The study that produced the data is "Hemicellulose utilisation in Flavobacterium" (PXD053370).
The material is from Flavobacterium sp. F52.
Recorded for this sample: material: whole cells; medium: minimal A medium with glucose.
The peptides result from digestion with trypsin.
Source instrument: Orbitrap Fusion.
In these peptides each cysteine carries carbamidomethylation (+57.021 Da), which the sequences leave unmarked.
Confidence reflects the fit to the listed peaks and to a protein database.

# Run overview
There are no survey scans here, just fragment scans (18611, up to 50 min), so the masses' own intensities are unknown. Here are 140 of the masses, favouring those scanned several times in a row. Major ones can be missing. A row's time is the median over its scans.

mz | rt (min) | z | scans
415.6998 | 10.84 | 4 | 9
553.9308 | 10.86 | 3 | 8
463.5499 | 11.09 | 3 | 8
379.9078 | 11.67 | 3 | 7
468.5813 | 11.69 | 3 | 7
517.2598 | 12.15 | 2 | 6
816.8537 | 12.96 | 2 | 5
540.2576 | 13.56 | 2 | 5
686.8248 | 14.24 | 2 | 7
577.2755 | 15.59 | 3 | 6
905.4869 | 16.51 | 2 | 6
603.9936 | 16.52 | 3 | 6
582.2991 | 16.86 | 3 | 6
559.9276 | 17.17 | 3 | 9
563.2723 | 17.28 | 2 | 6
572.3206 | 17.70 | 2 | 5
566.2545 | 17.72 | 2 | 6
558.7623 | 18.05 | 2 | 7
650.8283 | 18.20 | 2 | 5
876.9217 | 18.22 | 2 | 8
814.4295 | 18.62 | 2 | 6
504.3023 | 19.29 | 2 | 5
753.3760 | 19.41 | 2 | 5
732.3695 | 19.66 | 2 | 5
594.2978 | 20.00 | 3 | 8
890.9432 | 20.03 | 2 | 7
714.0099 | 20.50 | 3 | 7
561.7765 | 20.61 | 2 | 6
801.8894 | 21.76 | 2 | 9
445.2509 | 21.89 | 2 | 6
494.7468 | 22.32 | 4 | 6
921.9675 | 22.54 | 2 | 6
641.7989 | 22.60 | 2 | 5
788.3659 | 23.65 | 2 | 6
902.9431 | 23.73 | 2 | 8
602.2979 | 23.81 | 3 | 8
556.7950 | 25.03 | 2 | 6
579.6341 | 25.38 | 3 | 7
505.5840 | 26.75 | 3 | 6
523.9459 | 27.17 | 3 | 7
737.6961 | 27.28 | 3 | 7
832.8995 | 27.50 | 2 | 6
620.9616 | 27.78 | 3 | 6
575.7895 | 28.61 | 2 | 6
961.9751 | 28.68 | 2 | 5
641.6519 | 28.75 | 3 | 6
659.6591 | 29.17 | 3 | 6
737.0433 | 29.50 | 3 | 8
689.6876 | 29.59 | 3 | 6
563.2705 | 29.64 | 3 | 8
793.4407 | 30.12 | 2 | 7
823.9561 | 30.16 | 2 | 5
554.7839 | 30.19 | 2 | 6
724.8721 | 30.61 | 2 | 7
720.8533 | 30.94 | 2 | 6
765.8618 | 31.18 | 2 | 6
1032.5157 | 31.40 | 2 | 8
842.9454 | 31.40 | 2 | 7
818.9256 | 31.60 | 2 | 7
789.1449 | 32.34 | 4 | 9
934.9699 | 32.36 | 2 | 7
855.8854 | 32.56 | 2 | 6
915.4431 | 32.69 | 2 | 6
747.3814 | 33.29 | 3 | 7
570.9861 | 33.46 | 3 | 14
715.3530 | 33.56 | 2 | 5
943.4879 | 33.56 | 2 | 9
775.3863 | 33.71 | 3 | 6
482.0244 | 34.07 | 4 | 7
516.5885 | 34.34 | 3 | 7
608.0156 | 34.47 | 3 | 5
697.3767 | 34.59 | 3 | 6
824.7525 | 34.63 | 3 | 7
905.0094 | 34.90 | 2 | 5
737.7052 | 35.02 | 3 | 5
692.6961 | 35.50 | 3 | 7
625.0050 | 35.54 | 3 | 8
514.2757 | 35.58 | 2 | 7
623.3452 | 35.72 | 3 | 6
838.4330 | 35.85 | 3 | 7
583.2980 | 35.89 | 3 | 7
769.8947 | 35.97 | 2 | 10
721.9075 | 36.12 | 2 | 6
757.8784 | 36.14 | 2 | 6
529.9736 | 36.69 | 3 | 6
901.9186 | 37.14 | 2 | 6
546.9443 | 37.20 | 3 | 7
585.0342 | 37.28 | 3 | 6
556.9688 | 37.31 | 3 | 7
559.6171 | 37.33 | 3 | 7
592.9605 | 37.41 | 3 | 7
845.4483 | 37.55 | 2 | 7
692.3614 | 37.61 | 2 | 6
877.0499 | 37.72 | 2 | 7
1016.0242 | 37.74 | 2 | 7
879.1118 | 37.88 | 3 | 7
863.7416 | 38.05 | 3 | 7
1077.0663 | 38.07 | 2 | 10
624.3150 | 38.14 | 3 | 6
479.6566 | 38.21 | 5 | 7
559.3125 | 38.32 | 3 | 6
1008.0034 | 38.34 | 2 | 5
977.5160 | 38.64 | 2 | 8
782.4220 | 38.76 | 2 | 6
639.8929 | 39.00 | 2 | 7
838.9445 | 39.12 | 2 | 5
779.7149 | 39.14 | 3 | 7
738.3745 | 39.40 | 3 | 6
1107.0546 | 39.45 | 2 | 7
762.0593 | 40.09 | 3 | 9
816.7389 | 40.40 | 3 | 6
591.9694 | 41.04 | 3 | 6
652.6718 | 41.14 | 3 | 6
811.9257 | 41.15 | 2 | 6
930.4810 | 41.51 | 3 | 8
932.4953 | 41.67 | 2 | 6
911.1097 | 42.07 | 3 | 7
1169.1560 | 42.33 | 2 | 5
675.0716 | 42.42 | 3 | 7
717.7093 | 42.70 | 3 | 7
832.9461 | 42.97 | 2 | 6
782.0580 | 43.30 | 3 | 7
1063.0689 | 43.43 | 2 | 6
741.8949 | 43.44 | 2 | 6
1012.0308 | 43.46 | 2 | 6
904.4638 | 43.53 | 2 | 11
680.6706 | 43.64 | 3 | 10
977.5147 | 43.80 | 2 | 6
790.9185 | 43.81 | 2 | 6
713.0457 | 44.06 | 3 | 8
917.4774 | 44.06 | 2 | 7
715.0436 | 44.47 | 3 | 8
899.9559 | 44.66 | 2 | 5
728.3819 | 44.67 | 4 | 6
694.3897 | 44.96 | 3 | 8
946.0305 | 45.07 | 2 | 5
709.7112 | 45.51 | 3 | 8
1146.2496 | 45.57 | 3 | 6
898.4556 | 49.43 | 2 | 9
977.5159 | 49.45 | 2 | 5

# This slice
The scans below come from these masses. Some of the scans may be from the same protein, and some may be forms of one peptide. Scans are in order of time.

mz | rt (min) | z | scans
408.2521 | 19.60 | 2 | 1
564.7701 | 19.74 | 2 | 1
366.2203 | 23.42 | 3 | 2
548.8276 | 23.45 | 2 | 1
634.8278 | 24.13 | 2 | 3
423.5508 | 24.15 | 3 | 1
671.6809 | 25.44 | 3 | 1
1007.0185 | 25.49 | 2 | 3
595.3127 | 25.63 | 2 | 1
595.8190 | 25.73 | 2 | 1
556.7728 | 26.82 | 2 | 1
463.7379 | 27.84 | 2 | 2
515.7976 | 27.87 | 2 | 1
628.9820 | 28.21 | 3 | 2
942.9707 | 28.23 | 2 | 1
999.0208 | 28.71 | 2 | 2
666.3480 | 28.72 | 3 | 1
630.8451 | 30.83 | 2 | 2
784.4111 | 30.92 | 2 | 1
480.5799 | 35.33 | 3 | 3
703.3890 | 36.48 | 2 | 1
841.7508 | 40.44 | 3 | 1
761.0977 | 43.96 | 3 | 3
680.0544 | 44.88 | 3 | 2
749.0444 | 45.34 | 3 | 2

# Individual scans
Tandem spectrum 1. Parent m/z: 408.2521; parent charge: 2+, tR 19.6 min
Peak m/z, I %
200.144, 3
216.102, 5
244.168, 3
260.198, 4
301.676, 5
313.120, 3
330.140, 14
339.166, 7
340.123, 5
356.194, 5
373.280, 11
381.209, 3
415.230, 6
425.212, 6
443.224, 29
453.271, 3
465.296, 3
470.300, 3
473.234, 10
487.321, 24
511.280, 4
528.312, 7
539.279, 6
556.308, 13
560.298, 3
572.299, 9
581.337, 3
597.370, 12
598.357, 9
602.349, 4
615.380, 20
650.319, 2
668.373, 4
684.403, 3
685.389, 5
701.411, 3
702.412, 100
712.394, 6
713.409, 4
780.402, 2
Suggested sequence: LSQNLLK - fairly confident
Interpreted peaks: 260.198: y2; 373.280: y3; 487.321: y4; 244.168: y4²⁺; 615.380: y5; 702.412: y6; 443.224: b4; 556.308: b5; 470.300: y4-NH3; 598.357: y5-NH3; 684.403: y6-H2O; 685.389: y6-NH3; 425.212: b4-H2O; 539.279: b5-NH3; 415.230: a4; 528.312: a5; 330.140: internal SQN; 356.194: internal QNL

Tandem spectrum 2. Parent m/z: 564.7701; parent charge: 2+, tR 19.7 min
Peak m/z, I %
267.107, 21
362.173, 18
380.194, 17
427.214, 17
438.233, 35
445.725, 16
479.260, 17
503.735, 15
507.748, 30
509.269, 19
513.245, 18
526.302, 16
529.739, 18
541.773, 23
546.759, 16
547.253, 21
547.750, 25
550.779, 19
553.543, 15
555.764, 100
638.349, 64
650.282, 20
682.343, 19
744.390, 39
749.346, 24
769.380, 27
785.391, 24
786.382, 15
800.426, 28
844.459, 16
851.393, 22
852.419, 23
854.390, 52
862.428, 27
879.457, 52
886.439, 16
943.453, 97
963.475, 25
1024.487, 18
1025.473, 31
Suggested sequence: NAGTM[Oxidation]SLSGFK - confident
Interpreted peaks: 438.233: y4; 638.349: y6; 785.391: y7; 886.439: y8; 943.453: y9; 507.748: y10²⁺; 879.457: y9-CH4SO; 555.764: precursor-H2O²⁺

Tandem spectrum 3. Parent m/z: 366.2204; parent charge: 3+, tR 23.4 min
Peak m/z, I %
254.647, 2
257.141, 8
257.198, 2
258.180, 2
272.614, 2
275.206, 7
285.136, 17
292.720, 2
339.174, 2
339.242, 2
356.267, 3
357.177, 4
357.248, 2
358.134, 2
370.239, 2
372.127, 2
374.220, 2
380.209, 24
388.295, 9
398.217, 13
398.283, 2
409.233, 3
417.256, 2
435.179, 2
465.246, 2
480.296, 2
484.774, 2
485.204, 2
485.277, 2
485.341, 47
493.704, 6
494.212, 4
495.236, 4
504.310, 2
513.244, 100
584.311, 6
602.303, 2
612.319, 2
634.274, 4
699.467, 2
Suggested sequence: HFLDVPLKK - confident
Interpreted peaks: 275.206: y2; 388.295: y3; 485.341: y4; 480.296: y8²⁺; 285.136: b2; 398.217: b3; 513.244: b4; 612.319: b5; 257.198: y2-H2O; 258.180: y2-NH3; 380.209: b3-H2O; 495.236: b4-H2O; 257.141: a2

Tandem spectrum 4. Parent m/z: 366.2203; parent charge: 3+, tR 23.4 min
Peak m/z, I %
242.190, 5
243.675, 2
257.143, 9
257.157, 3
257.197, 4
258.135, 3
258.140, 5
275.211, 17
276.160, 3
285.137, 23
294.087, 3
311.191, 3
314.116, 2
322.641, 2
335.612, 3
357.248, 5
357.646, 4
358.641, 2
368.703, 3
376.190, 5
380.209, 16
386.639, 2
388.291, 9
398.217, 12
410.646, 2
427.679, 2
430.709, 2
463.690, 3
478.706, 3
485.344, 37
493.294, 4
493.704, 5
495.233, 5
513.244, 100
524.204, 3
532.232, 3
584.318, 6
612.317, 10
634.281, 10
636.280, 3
Same precursor as scan 3 and at about the same time. The peaks in common include scan 3's b2, b3, b4, b5, y2, y3 and y4.
Suggested sequence: HFLDVPLKK - confident
Interpreted peaks: 275.211: y2; 388.291: y3; 485.344: y4; 285.137: b2; 398.217: b3; 513.244: b4; 612.317: b5; 257.197: y2-H2O; 380.209: b3-H2O; 495.233: b4-H2O; 257.143: a2; 584.318: a5

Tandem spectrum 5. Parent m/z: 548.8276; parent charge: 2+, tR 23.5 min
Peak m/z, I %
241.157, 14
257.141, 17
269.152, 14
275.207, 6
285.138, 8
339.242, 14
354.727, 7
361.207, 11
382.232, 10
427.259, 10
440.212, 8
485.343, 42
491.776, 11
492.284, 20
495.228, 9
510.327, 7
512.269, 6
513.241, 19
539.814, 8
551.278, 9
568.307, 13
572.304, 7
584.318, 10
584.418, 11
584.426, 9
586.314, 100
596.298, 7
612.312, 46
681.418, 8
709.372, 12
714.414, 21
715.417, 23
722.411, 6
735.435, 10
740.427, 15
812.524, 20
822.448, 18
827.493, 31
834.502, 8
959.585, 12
The same neutral mass as scan 3, at another charge and at about the same time. Shared peaks include that scan's b2, b4, b5, y2 and y4.
Suggested sequence: HFLDVPLKK - confident
Interpreted peaks: 275.207: y2; 485.343: y4; 584.418: y5; 812.524: y7; 959.585: y8; 285.138: b2; 513.241: b4; 612.312: b5; 709.372: b6; 822.448: b7; 681.418: y6-H2O; 495.228: b4-H2O; 257.141: a2; 584.318: a5; 539.814: precursor-H2O²⁺

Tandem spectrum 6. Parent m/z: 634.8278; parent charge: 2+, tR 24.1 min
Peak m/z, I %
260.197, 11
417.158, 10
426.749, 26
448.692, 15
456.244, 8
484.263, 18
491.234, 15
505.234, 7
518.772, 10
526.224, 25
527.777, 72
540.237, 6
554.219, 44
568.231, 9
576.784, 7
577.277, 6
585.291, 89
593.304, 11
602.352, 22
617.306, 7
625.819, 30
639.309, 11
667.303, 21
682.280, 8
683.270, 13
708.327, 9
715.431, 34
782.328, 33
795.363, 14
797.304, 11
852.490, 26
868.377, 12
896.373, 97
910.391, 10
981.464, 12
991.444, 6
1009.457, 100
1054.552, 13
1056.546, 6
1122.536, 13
Suggested sequence: VDSDHIDNLIK - confident
Interpreted peaks: 260.197: y2; 602.352: y5; 715.431: y6; 852.490: y7; 426.749: y7²⁺; 484.263: y8²⁺; 1054.552: y9; 527.777: y9²⁺; 585.291: y10²⁺; 417.158: b4; 554.219: b5; 667.303: b6; 782.328: b7; 896.373: b8; 448.692: b8²⁺; 1009.457: b9; 505.234: b9²⁺; 1122.536: b10; 518.772: y9-H2O²⁺; 576.784: y10-NH3²⁺; 991.444: b9-H2O; 526.224: a5; 639.309: a6; 868.377: a8; 981.464: a9; 625.819: precursor-H2O²⁺; 456.244: internal IDNL

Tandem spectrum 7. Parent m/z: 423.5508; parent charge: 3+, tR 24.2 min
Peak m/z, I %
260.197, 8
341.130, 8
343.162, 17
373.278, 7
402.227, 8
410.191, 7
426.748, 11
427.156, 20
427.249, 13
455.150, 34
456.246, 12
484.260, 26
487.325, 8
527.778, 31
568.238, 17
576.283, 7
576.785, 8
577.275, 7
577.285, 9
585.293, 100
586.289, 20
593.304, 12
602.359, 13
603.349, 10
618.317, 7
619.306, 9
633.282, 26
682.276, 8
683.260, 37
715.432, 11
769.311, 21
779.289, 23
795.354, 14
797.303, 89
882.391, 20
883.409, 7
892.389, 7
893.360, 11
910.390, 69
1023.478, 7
Same neutral mass as scan 6, in a different charge state and at about the same time. The peaks in common include that scan's y2, y5, y6, y7²⁺, y8²⁺, y9²⁺ and y10²⁺.
Suggested sequence: VDSDHIDNLIK - confident
Interpreted peaks: 260.197: y2; 373.278: y3; 487.325: y4; 602.359: y5; 715.432: y6; 426.748: y7²⁺; 484.260: y8²⁺; 527.778: y9²⁺; 585.293: y10²⁺; 576.283: y10-H2O²⁺; 576.785: y10-NH3²⁺; 343.162: internal IDN; 455.150: internal DSDH; 456.246: internal IDNL; 577.285: y10-NH3²⁺ iso1

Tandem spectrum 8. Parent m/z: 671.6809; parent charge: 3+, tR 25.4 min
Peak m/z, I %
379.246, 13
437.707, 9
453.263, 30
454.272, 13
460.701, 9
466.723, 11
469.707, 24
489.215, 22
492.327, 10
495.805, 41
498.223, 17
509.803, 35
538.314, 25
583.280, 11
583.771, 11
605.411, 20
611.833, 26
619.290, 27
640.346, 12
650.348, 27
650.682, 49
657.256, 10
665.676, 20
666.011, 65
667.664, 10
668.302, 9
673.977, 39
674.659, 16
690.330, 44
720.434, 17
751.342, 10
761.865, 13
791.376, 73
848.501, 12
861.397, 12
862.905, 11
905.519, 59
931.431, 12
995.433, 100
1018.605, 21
Suggested sequence: KIHIIDQGLGM[Oxidation]TADEVEK - confident
Interpreted peaks: 619.290: y5; 690.330: y6; 791.376: y7; 469.707: y8²⁺; 995.433: y9; 498.223: y9²⁺; 583.280: y11²⁺; 379.246: b3; 492.327: b4; 605.411: b5; 720.434: b6; 848.501: b7; 905.519: b8; 453.263: b8²⁺; 1018.605: b9; 509.803: b9²⁺; 538.314: b10²⁺; 611.833: b11²⁺; 437.707: y8-CH4SO²⁺; 460.701: y8-H2O²⁺; 931.431: y9-CH4SO; 489.215: y9-H2O²⁺; 650.348: precursor-CH4SO³⁺; 665.676: precursor-H2O³⁺; 666.011: precursor-NH3³⁺; 650.682: precursor-CH4SO³⁺ iso1

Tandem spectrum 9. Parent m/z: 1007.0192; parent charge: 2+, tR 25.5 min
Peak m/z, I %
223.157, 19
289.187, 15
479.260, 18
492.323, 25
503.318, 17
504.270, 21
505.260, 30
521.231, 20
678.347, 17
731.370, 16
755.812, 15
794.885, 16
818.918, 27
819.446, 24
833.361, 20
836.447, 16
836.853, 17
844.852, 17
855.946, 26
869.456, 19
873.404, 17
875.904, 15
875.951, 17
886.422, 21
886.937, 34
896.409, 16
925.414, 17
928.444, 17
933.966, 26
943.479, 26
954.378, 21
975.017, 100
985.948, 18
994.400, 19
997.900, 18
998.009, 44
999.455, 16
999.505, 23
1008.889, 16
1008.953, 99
Suggested sequence: KIHIIDQGLGM[Oxidation]TADEVEK - fairly confident
Interpreted peaks: 504.270: y4; 886.422: y16²⁺; 492.323: b4; 869.456: b16²⁺; 933.966: b17²⁺; 975.017: precursor-CH4SO²⁺; 998.009: precursor-H2O²⁺

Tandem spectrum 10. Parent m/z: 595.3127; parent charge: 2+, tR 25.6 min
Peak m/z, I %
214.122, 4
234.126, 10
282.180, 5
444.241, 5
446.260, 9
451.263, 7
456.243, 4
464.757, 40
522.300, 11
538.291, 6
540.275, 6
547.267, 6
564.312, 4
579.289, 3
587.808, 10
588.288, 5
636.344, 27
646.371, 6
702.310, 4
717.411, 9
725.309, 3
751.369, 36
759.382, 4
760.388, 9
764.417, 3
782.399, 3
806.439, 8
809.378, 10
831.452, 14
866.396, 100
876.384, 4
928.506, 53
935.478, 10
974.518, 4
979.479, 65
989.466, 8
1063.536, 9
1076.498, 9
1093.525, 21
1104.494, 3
Suggested sequence: NFPNATVGIEK - confident
Interpreted peaks: 446.260: y4; 646.371: y6; 717.411: y7; 831.452: y8; 928.506: y9; 464.757: y9²⁺; 538.291: y10²⁺; 456.243: y9-NH3²⁺; 234.126: a2; 540.275: internal PNATVG

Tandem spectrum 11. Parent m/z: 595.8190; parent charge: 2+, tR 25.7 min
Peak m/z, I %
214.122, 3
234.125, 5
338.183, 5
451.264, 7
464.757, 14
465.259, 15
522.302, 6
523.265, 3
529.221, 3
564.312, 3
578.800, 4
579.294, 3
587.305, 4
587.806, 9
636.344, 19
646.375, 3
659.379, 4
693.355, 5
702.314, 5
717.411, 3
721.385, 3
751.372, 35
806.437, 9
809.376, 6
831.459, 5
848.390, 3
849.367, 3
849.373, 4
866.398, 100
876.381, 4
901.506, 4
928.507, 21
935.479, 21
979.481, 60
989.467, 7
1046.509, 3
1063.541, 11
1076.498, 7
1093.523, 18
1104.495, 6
Suggested sequence: NFPNATVGIEK at M+1 - leaning
Interpreted peaks: 646.375: y6; 717.411: y7; 831.459: y8; 928.507: y9; 464.757: y9²⁺; 234.125: a2; 465.259: y9²⁺ iso1

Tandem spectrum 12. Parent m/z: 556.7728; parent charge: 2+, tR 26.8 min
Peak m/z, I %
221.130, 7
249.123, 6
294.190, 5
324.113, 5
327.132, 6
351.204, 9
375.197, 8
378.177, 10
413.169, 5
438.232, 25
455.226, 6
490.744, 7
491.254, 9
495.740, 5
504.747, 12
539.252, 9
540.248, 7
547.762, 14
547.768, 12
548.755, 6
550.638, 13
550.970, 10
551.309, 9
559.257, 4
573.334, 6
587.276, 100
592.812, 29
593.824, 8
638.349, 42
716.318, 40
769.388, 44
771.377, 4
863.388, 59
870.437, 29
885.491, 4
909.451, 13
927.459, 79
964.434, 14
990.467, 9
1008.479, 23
Compared with scan 2, this peptide measures about 15.99 Da lighter. Shared peaks include scan 2's y4 and y6. Moved by the same mass: scan 2's y7 to 769.388, y8 to 870.437, y9 to 927.459.
Suggested sequence: NAGTMSLSGFK - confident
Interpreted peaks: 351.204: y3; 438.232: y4; 638.349: y6; 769.388: y7; 870.437: y8; 927.459: y9; 909.451: y9-H2O; 455.226: y9-H2O²⁺; 490.744: y10-H2O²⁺; 327.132: b4-NH3; 547.768: precursor-H2O²⁺
Probable co-eluting peptide: FTFEPDAER/2 at m/z 556.26, with 249.123: b2; 375.197: y3; 587.276: y5; 716.318: y6; 863.388: y7; 964.434: y8

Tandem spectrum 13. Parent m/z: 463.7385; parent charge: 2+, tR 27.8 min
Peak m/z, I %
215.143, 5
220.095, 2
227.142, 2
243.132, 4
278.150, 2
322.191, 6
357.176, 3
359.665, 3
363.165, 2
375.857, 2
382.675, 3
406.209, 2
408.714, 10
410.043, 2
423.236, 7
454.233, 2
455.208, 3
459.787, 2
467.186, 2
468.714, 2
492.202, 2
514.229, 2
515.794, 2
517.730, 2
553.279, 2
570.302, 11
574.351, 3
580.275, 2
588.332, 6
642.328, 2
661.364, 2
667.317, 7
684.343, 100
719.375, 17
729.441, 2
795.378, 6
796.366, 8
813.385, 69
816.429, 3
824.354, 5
Suggested sequence: IENFTFR - confident
Interpreted peaks: 322.191: y2; 423.236: y3; 570.302: y4; 684.343: y5; 813.385: y6; 243.132: b2; 357.176: b3; 406.209: y3-NH3; 553.279: y4-NH3; 667.317: y5-NH3; 795.378: y6-H2O; 796.366: y6-NH3; 215.143: a2; 363.165: internal NFT

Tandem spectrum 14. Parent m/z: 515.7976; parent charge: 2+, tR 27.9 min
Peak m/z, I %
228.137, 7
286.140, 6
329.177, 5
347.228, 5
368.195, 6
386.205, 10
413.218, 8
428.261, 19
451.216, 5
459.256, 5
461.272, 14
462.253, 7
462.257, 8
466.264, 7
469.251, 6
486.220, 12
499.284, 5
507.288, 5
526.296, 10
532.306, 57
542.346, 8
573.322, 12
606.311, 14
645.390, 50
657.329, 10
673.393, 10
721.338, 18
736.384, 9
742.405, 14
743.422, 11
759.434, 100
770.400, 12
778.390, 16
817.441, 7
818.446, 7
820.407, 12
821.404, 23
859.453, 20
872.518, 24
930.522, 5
Suggested sequence: GTINLANLSK - confident
Interpreted peaks: 347.228: y3; 461.272: y4; 532.306: y5; 645.390: y6; 759.434: y7; 872.518: y8; 386.205: b4; 499.284: b5; 742.405: y7-NH3; 368.195: b4-H2O; 507.288: precursor-NH3²⁺

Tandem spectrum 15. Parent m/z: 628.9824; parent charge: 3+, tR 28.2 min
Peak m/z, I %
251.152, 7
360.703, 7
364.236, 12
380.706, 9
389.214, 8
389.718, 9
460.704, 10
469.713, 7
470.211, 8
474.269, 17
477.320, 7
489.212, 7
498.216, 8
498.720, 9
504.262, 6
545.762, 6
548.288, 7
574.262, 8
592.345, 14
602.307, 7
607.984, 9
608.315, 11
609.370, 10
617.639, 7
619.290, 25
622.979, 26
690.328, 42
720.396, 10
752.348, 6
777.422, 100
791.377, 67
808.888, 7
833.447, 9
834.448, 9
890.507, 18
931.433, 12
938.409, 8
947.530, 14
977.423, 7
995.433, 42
Compared with scan 8, this peptide measures about 128.10 Da lighter. Recurring here: scan 8's y5, y6, y7, y8²⁺, y9 and y9²⁺. Moved by the same mass: that scan's b3 to 251.152 (b2 here), b4 to 364.236 (b3 here), b5 to 477.320 (b4 here), b6 to 592.345 (b5 here), b7 to 720.396 (b6 here).
Suggested sequence: IHIIDQGLGM[Oxidation]TADEVEK - confident
Interpreted peaks: 504.262: y4; 619.290: y5; 690.328: y6; 791.377: y7; 938.409: y8; 469.713: y8²⁺; 995.433: y9; 498.216: y9²⁺; 251.152: b2; 364.236: b3; 477.320: b4; 592.345: b5; 720.396: b6; 360.703: b6²⁺; 777.422: b7; 389.214: b7²⁺; 890.507: b8; 947.530: b9; 474.269: b9²⁺; 460.704: y8-H2O²⁺; 931.433: y9-CH4SO; 977.423: y9-H2O; 489.212: y9-H2O²⁺; 545.762: y10-H2O²⁺; 574.262: y11-H2O²⁺; 752.348: y14-H2O²⁺; 808.888: y15-H2O²⁺; 380.706: b7-NH3²⁺; 622.979: precursor-H2O³⁺; 470.211: y8²⁺ iso1; 498.720: y9²⁺ iso1

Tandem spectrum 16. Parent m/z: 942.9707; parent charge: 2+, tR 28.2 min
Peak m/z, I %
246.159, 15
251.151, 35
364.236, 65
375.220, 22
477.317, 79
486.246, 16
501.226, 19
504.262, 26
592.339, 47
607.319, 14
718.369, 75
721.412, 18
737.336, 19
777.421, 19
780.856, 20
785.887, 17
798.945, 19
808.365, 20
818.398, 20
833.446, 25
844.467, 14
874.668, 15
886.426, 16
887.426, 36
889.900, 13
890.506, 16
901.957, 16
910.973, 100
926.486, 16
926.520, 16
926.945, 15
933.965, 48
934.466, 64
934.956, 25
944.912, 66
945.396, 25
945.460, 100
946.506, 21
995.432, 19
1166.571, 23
Same neutral mass as scan 15, at another charge and at about the same time. Recurring here: scan 15's b2, b3, b4, b5, b7, b8, y4 and y9.
Suggested sequence: IHIIDQGLGM[Oxidation]TADEVEK - confident
Interpreted peaks: 375.220: y3; 504.262: y4; 995.432: y9; 886.426: y16²⁺; 251.151: b2; 364.236: b3; 477.317: b4; 592.339: b5; 777.421: b7; 890.506: b8; 486.246: y4-H2O; 910.973: precursor-CH4SO²⁺; 933.965: precursor-H2O²⁺; 934.466: precursor-NH3²⁺

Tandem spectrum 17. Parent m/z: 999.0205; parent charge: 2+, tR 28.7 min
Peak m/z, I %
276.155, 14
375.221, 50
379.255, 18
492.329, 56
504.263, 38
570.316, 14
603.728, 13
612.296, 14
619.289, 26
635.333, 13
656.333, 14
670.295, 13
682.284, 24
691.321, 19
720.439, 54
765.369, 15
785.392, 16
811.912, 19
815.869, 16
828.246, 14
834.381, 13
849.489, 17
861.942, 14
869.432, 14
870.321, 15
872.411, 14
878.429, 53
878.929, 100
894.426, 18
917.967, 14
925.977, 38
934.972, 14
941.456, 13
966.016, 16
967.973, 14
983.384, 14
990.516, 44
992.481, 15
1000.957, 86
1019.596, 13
Relative to scan 8, this peptide measures about 15.99 Da lighter. The peaks in common include that scan's b4, b6 and y5.
Suggested sequence: KIHIIDQGLGMTADEVEK - confident
Interpreted peaks: 276.155: y2; 375.221: y3; 504.263: y4; 619.289: y5; 878.429: y16²⁺; 934.972: y17²⁺; 492.329: b4; 720.439: b6; 811.912: b15²⁺; 925.977: b17²⁺; 869.432: y16-H2O²⁺; 990.516: precursor-NH3²⁺; 878.929: y16²⁺ iso1

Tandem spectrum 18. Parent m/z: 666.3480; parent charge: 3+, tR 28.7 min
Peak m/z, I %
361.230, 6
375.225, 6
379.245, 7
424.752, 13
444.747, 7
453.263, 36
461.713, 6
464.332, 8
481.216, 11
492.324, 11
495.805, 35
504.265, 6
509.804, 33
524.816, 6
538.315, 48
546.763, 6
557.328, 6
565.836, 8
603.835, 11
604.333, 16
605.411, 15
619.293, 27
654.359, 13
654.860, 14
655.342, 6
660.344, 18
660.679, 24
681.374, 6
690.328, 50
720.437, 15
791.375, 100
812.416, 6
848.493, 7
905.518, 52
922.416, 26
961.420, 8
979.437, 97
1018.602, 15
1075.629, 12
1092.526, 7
The same neutral mass as scan 17, in a different charge state and at about the same time. The peaks in common include scan 17's b4, b6, y3, y4 and y5.
Suggested sequence: KIHIIDQGLGMTADEVEK - confident
Interpreted peaks: 375.225: y3; 504.265: y4; 619.293: y5; 690.328: y6; 791.375: y7; 922.416: y8; 461.713: y8²⁺; 979.437: y9; 1092.526: y10; 546.763: y10²⁺; 379.245: b3; 492.324: b4; 605.411: b5; 720.437: b6; 848.493: b7; 424.752: b7²⁺; 905.518: b8; 453.263: b8²⁺; 1018.602: b9; 509.804: b9²⁺; 1075.629: b10; 538.315: b10²⁺; 603.835: b11²⁺; 654.359: b12²⁺; 961.420: y9-H2O; 481.216: y9-H2O²⁺; 361.230: b3-H2O; 444.747: b8-NH3²⁺; 464.332: a4; 660.344: precursor-H2O³⁺; 660.679: precursor-NH3³⁺; 654.860: b12²⁺ iso1

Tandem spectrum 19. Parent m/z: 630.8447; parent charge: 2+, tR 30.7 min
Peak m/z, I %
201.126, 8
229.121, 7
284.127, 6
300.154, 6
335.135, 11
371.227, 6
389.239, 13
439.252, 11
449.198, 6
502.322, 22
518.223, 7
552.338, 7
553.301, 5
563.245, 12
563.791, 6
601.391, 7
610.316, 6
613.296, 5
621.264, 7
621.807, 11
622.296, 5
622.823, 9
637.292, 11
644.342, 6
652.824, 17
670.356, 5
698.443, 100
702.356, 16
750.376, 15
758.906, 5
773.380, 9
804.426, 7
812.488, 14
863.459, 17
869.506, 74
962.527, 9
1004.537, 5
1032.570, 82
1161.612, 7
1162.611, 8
Suggested sequence: VEYGNPIIEVK - confident
Interpreted peaks: 601.391: y5; 698.443: y6; 812.488: y7; 869.506: y8; 1032.570: y9; 1161.612: y10; 229.121: b2; 449.198: b4; 563.245: b5; 773.380: b7; 201.126: a2; 335.135: internal YGN; 552.338: internal PIIEV; 1162.611: y10 iso1

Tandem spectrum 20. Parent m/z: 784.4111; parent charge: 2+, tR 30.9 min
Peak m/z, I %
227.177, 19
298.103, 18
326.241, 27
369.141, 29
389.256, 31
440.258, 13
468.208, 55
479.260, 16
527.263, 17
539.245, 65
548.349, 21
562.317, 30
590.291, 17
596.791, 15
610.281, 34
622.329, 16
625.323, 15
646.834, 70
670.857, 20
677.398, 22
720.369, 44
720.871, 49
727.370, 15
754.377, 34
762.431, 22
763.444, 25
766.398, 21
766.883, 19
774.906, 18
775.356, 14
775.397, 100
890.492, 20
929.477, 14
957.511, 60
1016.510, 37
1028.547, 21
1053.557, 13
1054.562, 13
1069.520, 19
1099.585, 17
Suggested sequence: KFLYSDHEIFLR - confident
Interpreted peaks: 548.349: y4; 677.398: y5; 929.477: y7; 1016.510: y8; 590.291: y9²⁺; 646.834: y10²⁺; 720.369: y11²⁺; 389.256: b3; 754.377: b6; 622.329: b5-NH3; 775.397: precursor-H2O²⁺; 527.263: internal HEIF; 720.871: y11²⁺ iso1
Probable co-eluting peptide: IIVSTYQSITGTGVK/2 at m/z 783.94, with 227.177: b2; 326.241: b3; 562.317: y6; 762.431: y8; 890.492: y9; 1053.557: y10

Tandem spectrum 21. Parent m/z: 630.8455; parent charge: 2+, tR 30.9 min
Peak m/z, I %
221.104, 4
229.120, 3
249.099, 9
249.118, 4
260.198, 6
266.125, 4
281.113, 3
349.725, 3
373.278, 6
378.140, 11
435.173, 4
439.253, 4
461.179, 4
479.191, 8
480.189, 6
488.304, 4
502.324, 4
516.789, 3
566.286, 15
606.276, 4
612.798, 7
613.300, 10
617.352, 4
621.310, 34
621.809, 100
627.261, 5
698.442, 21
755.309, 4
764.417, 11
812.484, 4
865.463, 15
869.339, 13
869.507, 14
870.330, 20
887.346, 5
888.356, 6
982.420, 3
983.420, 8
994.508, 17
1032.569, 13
Same precursor as scan 19 and at about the same time. Shared peaks include that scan's b2, y6, y7, y8 and y9.
Suggested sequence: VEYGNPIIEVK - confident
Interpreted peaks: 488.304: y4; 698.442: y6; 349.725: y6²⁺; 812.484: y7; 869.507: y8; 1032.569: y9; 516.789: y9²⁺; 229.120: b2

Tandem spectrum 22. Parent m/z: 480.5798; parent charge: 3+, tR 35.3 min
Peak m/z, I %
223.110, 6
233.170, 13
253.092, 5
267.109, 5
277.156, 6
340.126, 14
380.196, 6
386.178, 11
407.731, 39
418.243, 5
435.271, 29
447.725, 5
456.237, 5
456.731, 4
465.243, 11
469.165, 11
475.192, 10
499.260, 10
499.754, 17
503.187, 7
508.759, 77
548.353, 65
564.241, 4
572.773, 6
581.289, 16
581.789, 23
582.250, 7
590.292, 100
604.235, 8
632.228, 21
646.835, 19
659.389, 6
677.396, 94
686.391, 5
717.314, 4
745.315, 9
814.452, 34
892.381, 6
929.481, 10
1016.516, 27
Compared with scan 20, this peptide measures about 128.09 Da lighter. Recurring here: scan 20's y4, y5, y7, y8, y9²⁺ and y10²⁺.
Suggested sequence: FLYSDHEIFLR - confident
Interpreted peaks: 435.271: y3; 548.353: y4; 677.396: y5; 814.452: y6; 407.731: y6²⁺; 929.481: y7; 465.243: y7²⁺; 1016.516: y8; 508.759: y8²⁺; 590.292: y9²⁺; 646.835: y10²⁺; 892.381: b7; 418.243: y3-NH3; 659.389: y5-H2O; 456.237: y7-H2O²⁺; 456.731: y7-NH3²⁺; 499.754: y8-H2O²⁺; 581.289: y9-H2O²⁺; 253.092: internal DH; 267.109: internal HE; 277.156: internal LY; 340.126: internal SDH; 469.165: internal SDHE; 503.187: internal YSDH; 581.789: y9-H2O²⁺ iso1

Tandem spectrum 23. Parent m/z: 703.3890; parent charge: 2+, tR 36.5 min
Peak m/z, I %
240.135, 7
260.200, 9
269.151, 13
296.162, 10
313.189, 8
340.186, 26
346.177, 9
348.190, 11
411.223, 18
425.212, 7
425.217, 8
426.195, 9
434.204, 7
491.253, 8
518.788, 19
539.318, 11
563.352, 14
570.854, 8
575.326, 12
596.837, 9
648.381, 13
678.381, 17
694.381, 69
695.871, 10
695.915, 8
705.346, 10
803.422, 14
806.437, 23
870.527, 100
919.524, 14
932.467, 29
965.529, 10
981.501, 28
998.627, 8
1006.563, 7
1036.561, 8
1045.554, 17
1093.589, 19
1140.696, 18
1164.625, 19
Suggested sequence: QLASSLQDGFVLK - confident
Interpreted peaks: 260.200: y2; 563.352: y5; 678.381: y6; 806.437: y7; 919.524: y8; 1006.563: y9; 1093.589: y10; 1164.625: y11; 313.189: b3; 296.162: b3-NH3; 694.381: precursor-H2O²⁺

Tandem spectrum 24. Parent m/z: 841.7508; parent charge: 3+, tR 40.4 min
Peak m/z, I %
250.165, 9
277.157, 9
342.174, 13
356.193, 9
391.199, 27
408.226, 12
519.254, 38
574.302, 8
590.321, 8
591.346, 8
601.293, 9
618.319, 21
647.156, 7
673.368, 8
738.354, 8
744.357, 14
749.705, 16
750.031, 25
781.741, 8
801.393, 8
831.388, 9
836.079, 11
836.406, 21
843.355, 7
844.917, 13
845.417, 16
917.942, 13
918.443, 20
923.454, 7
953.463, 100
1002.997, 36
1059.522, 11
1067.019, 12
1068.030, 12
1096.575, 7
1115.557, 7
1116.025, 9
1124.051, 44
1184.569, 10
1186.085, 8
Suggested sequence: YINQVAFSGAEEFLDKYKDSAK - fairly confident
Interpreted peaks: 356.193: y6²⁺; 917.942: y16²⁺; 953.463: y17²⁺; 1002.997: y18²⁺; 1067.019: y19²⁺; 1124.051: y20²⁺; 749.705: y20³⁺; 277.157: b2; 391.199: b3; 519.254: b4; 618.319: b5; 923.454: b8; 1115.557: y20-NH3²⁺; 601.293: b5-NH3; 836.079: precursor-NH3³⁺; 342.174: internal NQV; 836.406: precursor-NH3³⁺ iso1; 918.443: y16²⁺ iso1

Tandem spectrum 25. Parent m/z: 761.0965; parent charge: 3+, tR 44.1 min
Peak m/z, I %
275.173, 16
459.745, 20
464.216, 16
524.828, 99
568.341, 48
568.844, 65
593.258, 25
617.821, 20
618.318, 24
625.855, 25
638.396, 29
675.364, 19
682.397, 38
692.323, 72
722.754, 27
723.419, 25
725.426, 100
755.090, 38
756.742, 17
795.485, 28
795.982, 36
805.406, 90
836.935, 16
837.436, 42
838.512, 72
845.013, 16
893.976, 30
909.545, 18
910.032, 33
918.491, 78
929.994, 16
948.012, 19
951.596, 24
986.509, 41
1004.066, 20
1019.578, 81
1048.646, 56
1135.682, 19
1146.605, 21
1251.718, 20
Suggested sequence: DKGYEVLLLDSPIISHLIQK - confident
Interpreted peaks: 275.173: y2; 638.396: y5; 725.426: y6; 838.512: y7; 951.596: y8; 1048.646: y9; 524.828: y9²⁺; 1135.682: y10; 568.341: y10²⁺; 625.855: y11²⁺; 682.397: y12²⁺; 795.485: y14²⁺; 845.013: y15²⁺; 909.545: y16²⁺; 1019.578: y18²⁺; 722.754: y19³⁺; 464.216: b4; 593.258: b5; 692.323: b6; 805.406: b7; 918.491: b8; 459.745: b8²⁺; 1146.605: b10; 1004.066: b18²⁺; 755.090: precursor-H2O³⁺; 568.844: y10²⁺ iso1; 795.982: y14²⁺ iso1

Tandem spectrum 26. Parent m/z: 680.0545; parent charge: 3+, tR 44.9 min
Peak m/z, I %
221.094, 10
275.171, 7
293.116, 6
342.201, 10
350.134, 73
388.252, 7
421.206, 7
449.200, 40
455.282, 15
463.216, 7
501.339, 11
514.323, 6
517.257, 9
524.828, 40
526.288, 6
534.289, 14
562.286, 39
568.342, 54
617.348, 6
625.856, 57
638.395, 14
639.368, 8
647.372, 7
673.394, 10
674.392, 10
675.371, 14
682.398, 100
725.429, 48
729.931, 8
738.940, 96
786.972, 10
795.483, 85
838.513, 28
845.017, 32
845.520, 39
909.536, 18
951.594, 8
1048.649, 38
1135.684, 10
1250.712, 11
Compared with scan 25, this peptide measures about 243.13 Da lighter. Shared peaks include scan 25's y9²⁺, y10, y10²⁺, y11²⁺, y12²⁺, y14²⁺, y15²⁺ and y16²⁺. Moved by the same mass: that scan's b4 to 221.094 (b2 here), b5 to 350.134 (b3 here), b6 to 449.200 (b4 here), b7 to 562.286 (b5 here), b8 to 675.371 (b6 here).
Suggested sequence: GYEVLLLDSPIISHLIQK - confident
Interpreted peaks: 275.171: y2; 388.252: y3; 501.339: y4; 638.395: y5; 725.429: y6; 838.513: y7; 951.594: y8; 1048.649: y9; 524.828: y9²⁺; 1135.684: y10; 568.342: y10²⁺; 1250.712: y11; 625.856: y11²⁺; 682.398: y12²⁺; 738.940: y13²⁺; 795.483: y14²⁺; 845.017: y15²⁺; 909.536: y16²⁺; 221.094: b2; 350.134: b3; 449.200: b4; 562.286: b5; 675.371: b6; 617.348: y11-NH3²⁺; 673.394: y12-H2O²⁺; 729.931: y13-H2O²⁺; 786.972: y14-NH3²⁺; 421.206: a4; 534.289: a5; 647.372: a6; 342.201: internal EVL; 455.282: internal EVLL; 845.520: y15²⁺ iso1

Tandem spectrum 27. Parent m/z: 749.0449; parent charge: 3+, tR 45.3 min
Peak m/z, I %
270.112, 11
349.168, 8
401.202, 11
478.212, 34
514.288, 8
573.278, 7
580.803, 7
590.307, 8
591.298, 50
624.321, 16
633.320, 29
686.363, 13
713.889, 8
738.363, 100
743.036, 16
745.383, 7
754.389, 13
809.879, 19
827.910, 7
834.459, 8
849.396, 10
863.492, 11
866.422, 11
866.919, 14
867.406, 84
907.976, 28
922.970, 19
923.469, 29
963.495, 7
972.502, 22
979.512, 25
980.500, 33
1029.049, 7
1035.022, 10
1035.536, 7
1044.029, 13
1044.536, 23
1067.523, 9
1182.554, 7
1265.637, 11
Suggested sequence: GTEIILHIAEDSLEFLDDSK - fairly confident
Interpreted peaks: 349.168: y3; 809.879: y14²⁺; 866.422: y15²⁺; 922.970: y16²⁺; 979.512: y17²⁺; 1044.029: y18²⁺; 401.202: b4; 514.288: b5; 1035.022: y18-H2O²⁺; 270.112: b3-H2O; 743.036: precursor-H2O³⁺; 866.919: y15²⁺ iso1; 923.469: y16²⁺ iso1; 1044.536: y18²⁺ iso1

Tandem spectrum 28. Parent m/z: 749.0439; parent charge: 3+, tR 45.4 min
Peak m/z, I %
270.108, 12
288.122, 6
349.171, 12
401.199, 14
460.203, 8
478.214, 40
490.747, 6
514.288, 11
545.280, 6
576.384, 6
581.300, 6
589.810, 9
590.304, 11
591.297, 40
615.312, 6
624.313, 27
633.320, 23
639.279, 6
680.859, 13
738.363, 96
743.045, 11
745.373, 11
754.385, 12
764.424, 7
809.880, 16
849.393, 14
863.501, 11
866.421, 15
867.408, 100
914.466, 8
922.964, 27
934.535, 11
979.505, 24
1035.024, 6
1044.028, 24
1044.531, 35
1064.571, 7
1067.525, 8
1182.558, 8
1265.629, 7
Same precursor as scan 27 and at about the same time. Shared peaks include that scan's b4, b5, y3, y14²⁺, y15²⁺, y16²⁺, y17²⁺ and y18²⁺.
Suggested sequence: GTEIILHIAEDSLEFLDDSK - fairly confident
Interpreted peaks: 349.171: y3; 809.880: y14²⁺; 866.421: y15²⁺; 922.964: y16²⁺; 979.505: y17²⁺; 1044.028: y18²⁺; 288.122: b3; 401.199: b4; 514.288: b5; 764.424: b7; 1035.024: y18-H2O²⁺; 270.108: b3-H2O; 743.045: precursor-H2O³⁺; 1044.531: y18²⁺ iso1

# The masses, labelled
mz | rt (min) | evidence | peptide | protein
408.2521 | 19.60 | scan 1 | LSQNLLK | Heat shock protein Hsp90 (A0A444VSM1)
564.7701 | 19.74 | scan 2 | NAGTM[Oxidation]SLSGFK | AsmA family protein (A0A444VTI3)
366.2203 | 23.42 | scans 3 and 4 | HFLDVPLKK | Bifunctional protein PyrR (A0AAC9D312)
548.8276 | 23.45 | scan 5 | HFLDVPLKK | Bifunctional protein PyrR (A0AAC9D312)
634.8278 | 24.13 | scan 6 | VDSDHIDNLIK | Heat shock protein Hsp90 (A0A444VSM1)
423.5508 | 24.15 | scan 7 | VDSDHIDNLIK | Heat shock protein Hsp90 (A0A444VSM1)
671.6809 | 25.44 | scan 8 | KIHIIDQGLGM[Oxidation]TADEVEK | Heat shock protein Hsp90 (A0A444VSM1)
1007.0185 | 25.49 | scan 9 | KIHIIDQGLGM[Oxidation]TADEVEK | Heat shock protein Hsp90 (A0A444VSM1)
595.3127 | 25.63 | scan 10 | NFPNATVGIEK | AsmA family protein (A0A444VTI3)
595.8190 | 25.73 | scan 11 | NFPNATVGIEK at M+1 (uncertain) | AsmA family protein (A0A444VTI3), if the peptide is right
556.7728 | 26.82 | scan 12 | NAGTMSLSGFK | AsmA family protein (A0A444VTI3)
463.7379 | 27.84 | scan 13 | IENFTFR | AsmA family protein (A0A444VTI3)
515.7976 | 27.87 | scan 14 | GTINLANLSK | AsmA family protein (A0A444VTI3)
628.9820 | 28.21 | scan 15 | IHIIDQGLGM[Oxidation]TADEVEK | Heat shock protein Hsp90 (A0A444VSM1)
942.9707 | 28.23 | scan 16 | IHIIDQGLGM[Oxidation]TADEVEK | Heat shock protein Hsp90 (A0A444VSM1)
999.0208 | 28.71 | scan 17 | KIHIIDQGLGMTADEVEK | Heat shock protein Hsp90 (A0A444VSM1)
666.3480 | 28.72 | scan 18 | KIHIIDQGLGMTADEVEK | Heat shock protein Hsp90 (A0A444VSM1)
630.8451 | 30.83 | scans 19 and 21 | VEYGNPIIEVK | Heat shock protein Hsp90 (A0A444VSM1)
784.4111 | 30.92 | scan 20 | KFLYSDHEIFLR | Heat shock protein Hsp90 (A0A444VSM1)
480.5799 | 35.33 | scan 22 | FLYSDHEIFLR | Heat shock protein Hsp90 (A0A444VSM1)
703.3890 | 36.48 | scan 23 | QLASSLQDGFVLK | -
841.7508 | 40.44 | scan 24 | YINQVAFSGAEEFLDKYKDSAK | Heat shock protein Hsp90 (A0A444VSM1)
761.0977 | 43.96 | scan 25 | DKGYEVLLLDSPIISHLIQK | Heat shock protein Hsp90 (A0A444VSM1)
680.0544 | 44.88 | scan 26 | GYEVLLLDSPIISHLIQK | Heat shock protein Hsp90 (A0A444VSM1)
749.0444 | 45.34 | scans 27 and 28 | GTEIILHIAEDSLEFLDDSK | Heat shock protein Hsp90 (A0A444VSM1)

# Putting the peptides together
- Scans 1, 6, 7, 8, 9, 15, 16, 17, 18, 19, 20, 21, 22, 24, 25, 26, 27 and 28: 11 peptides of Heat shock protein Hsp90 (NU08_4368, A0A444VSM1, Flavobacterium anhuiense). These scans cover residues 31-42, 66-76, 83-122, 178-197, 464-483, 496-506 and 617-623 of its 639 residues.
- Scans 2, 10, 12, 13 and 14: 4 peptides of AsmA family protein (NU08_4071, A0A444VTI3, Flavobacterium anhuiense). These scans cover residues 59-69, 158-164, 390-399 and 436-446 of its 867 residues. Scan 11 may belong here too.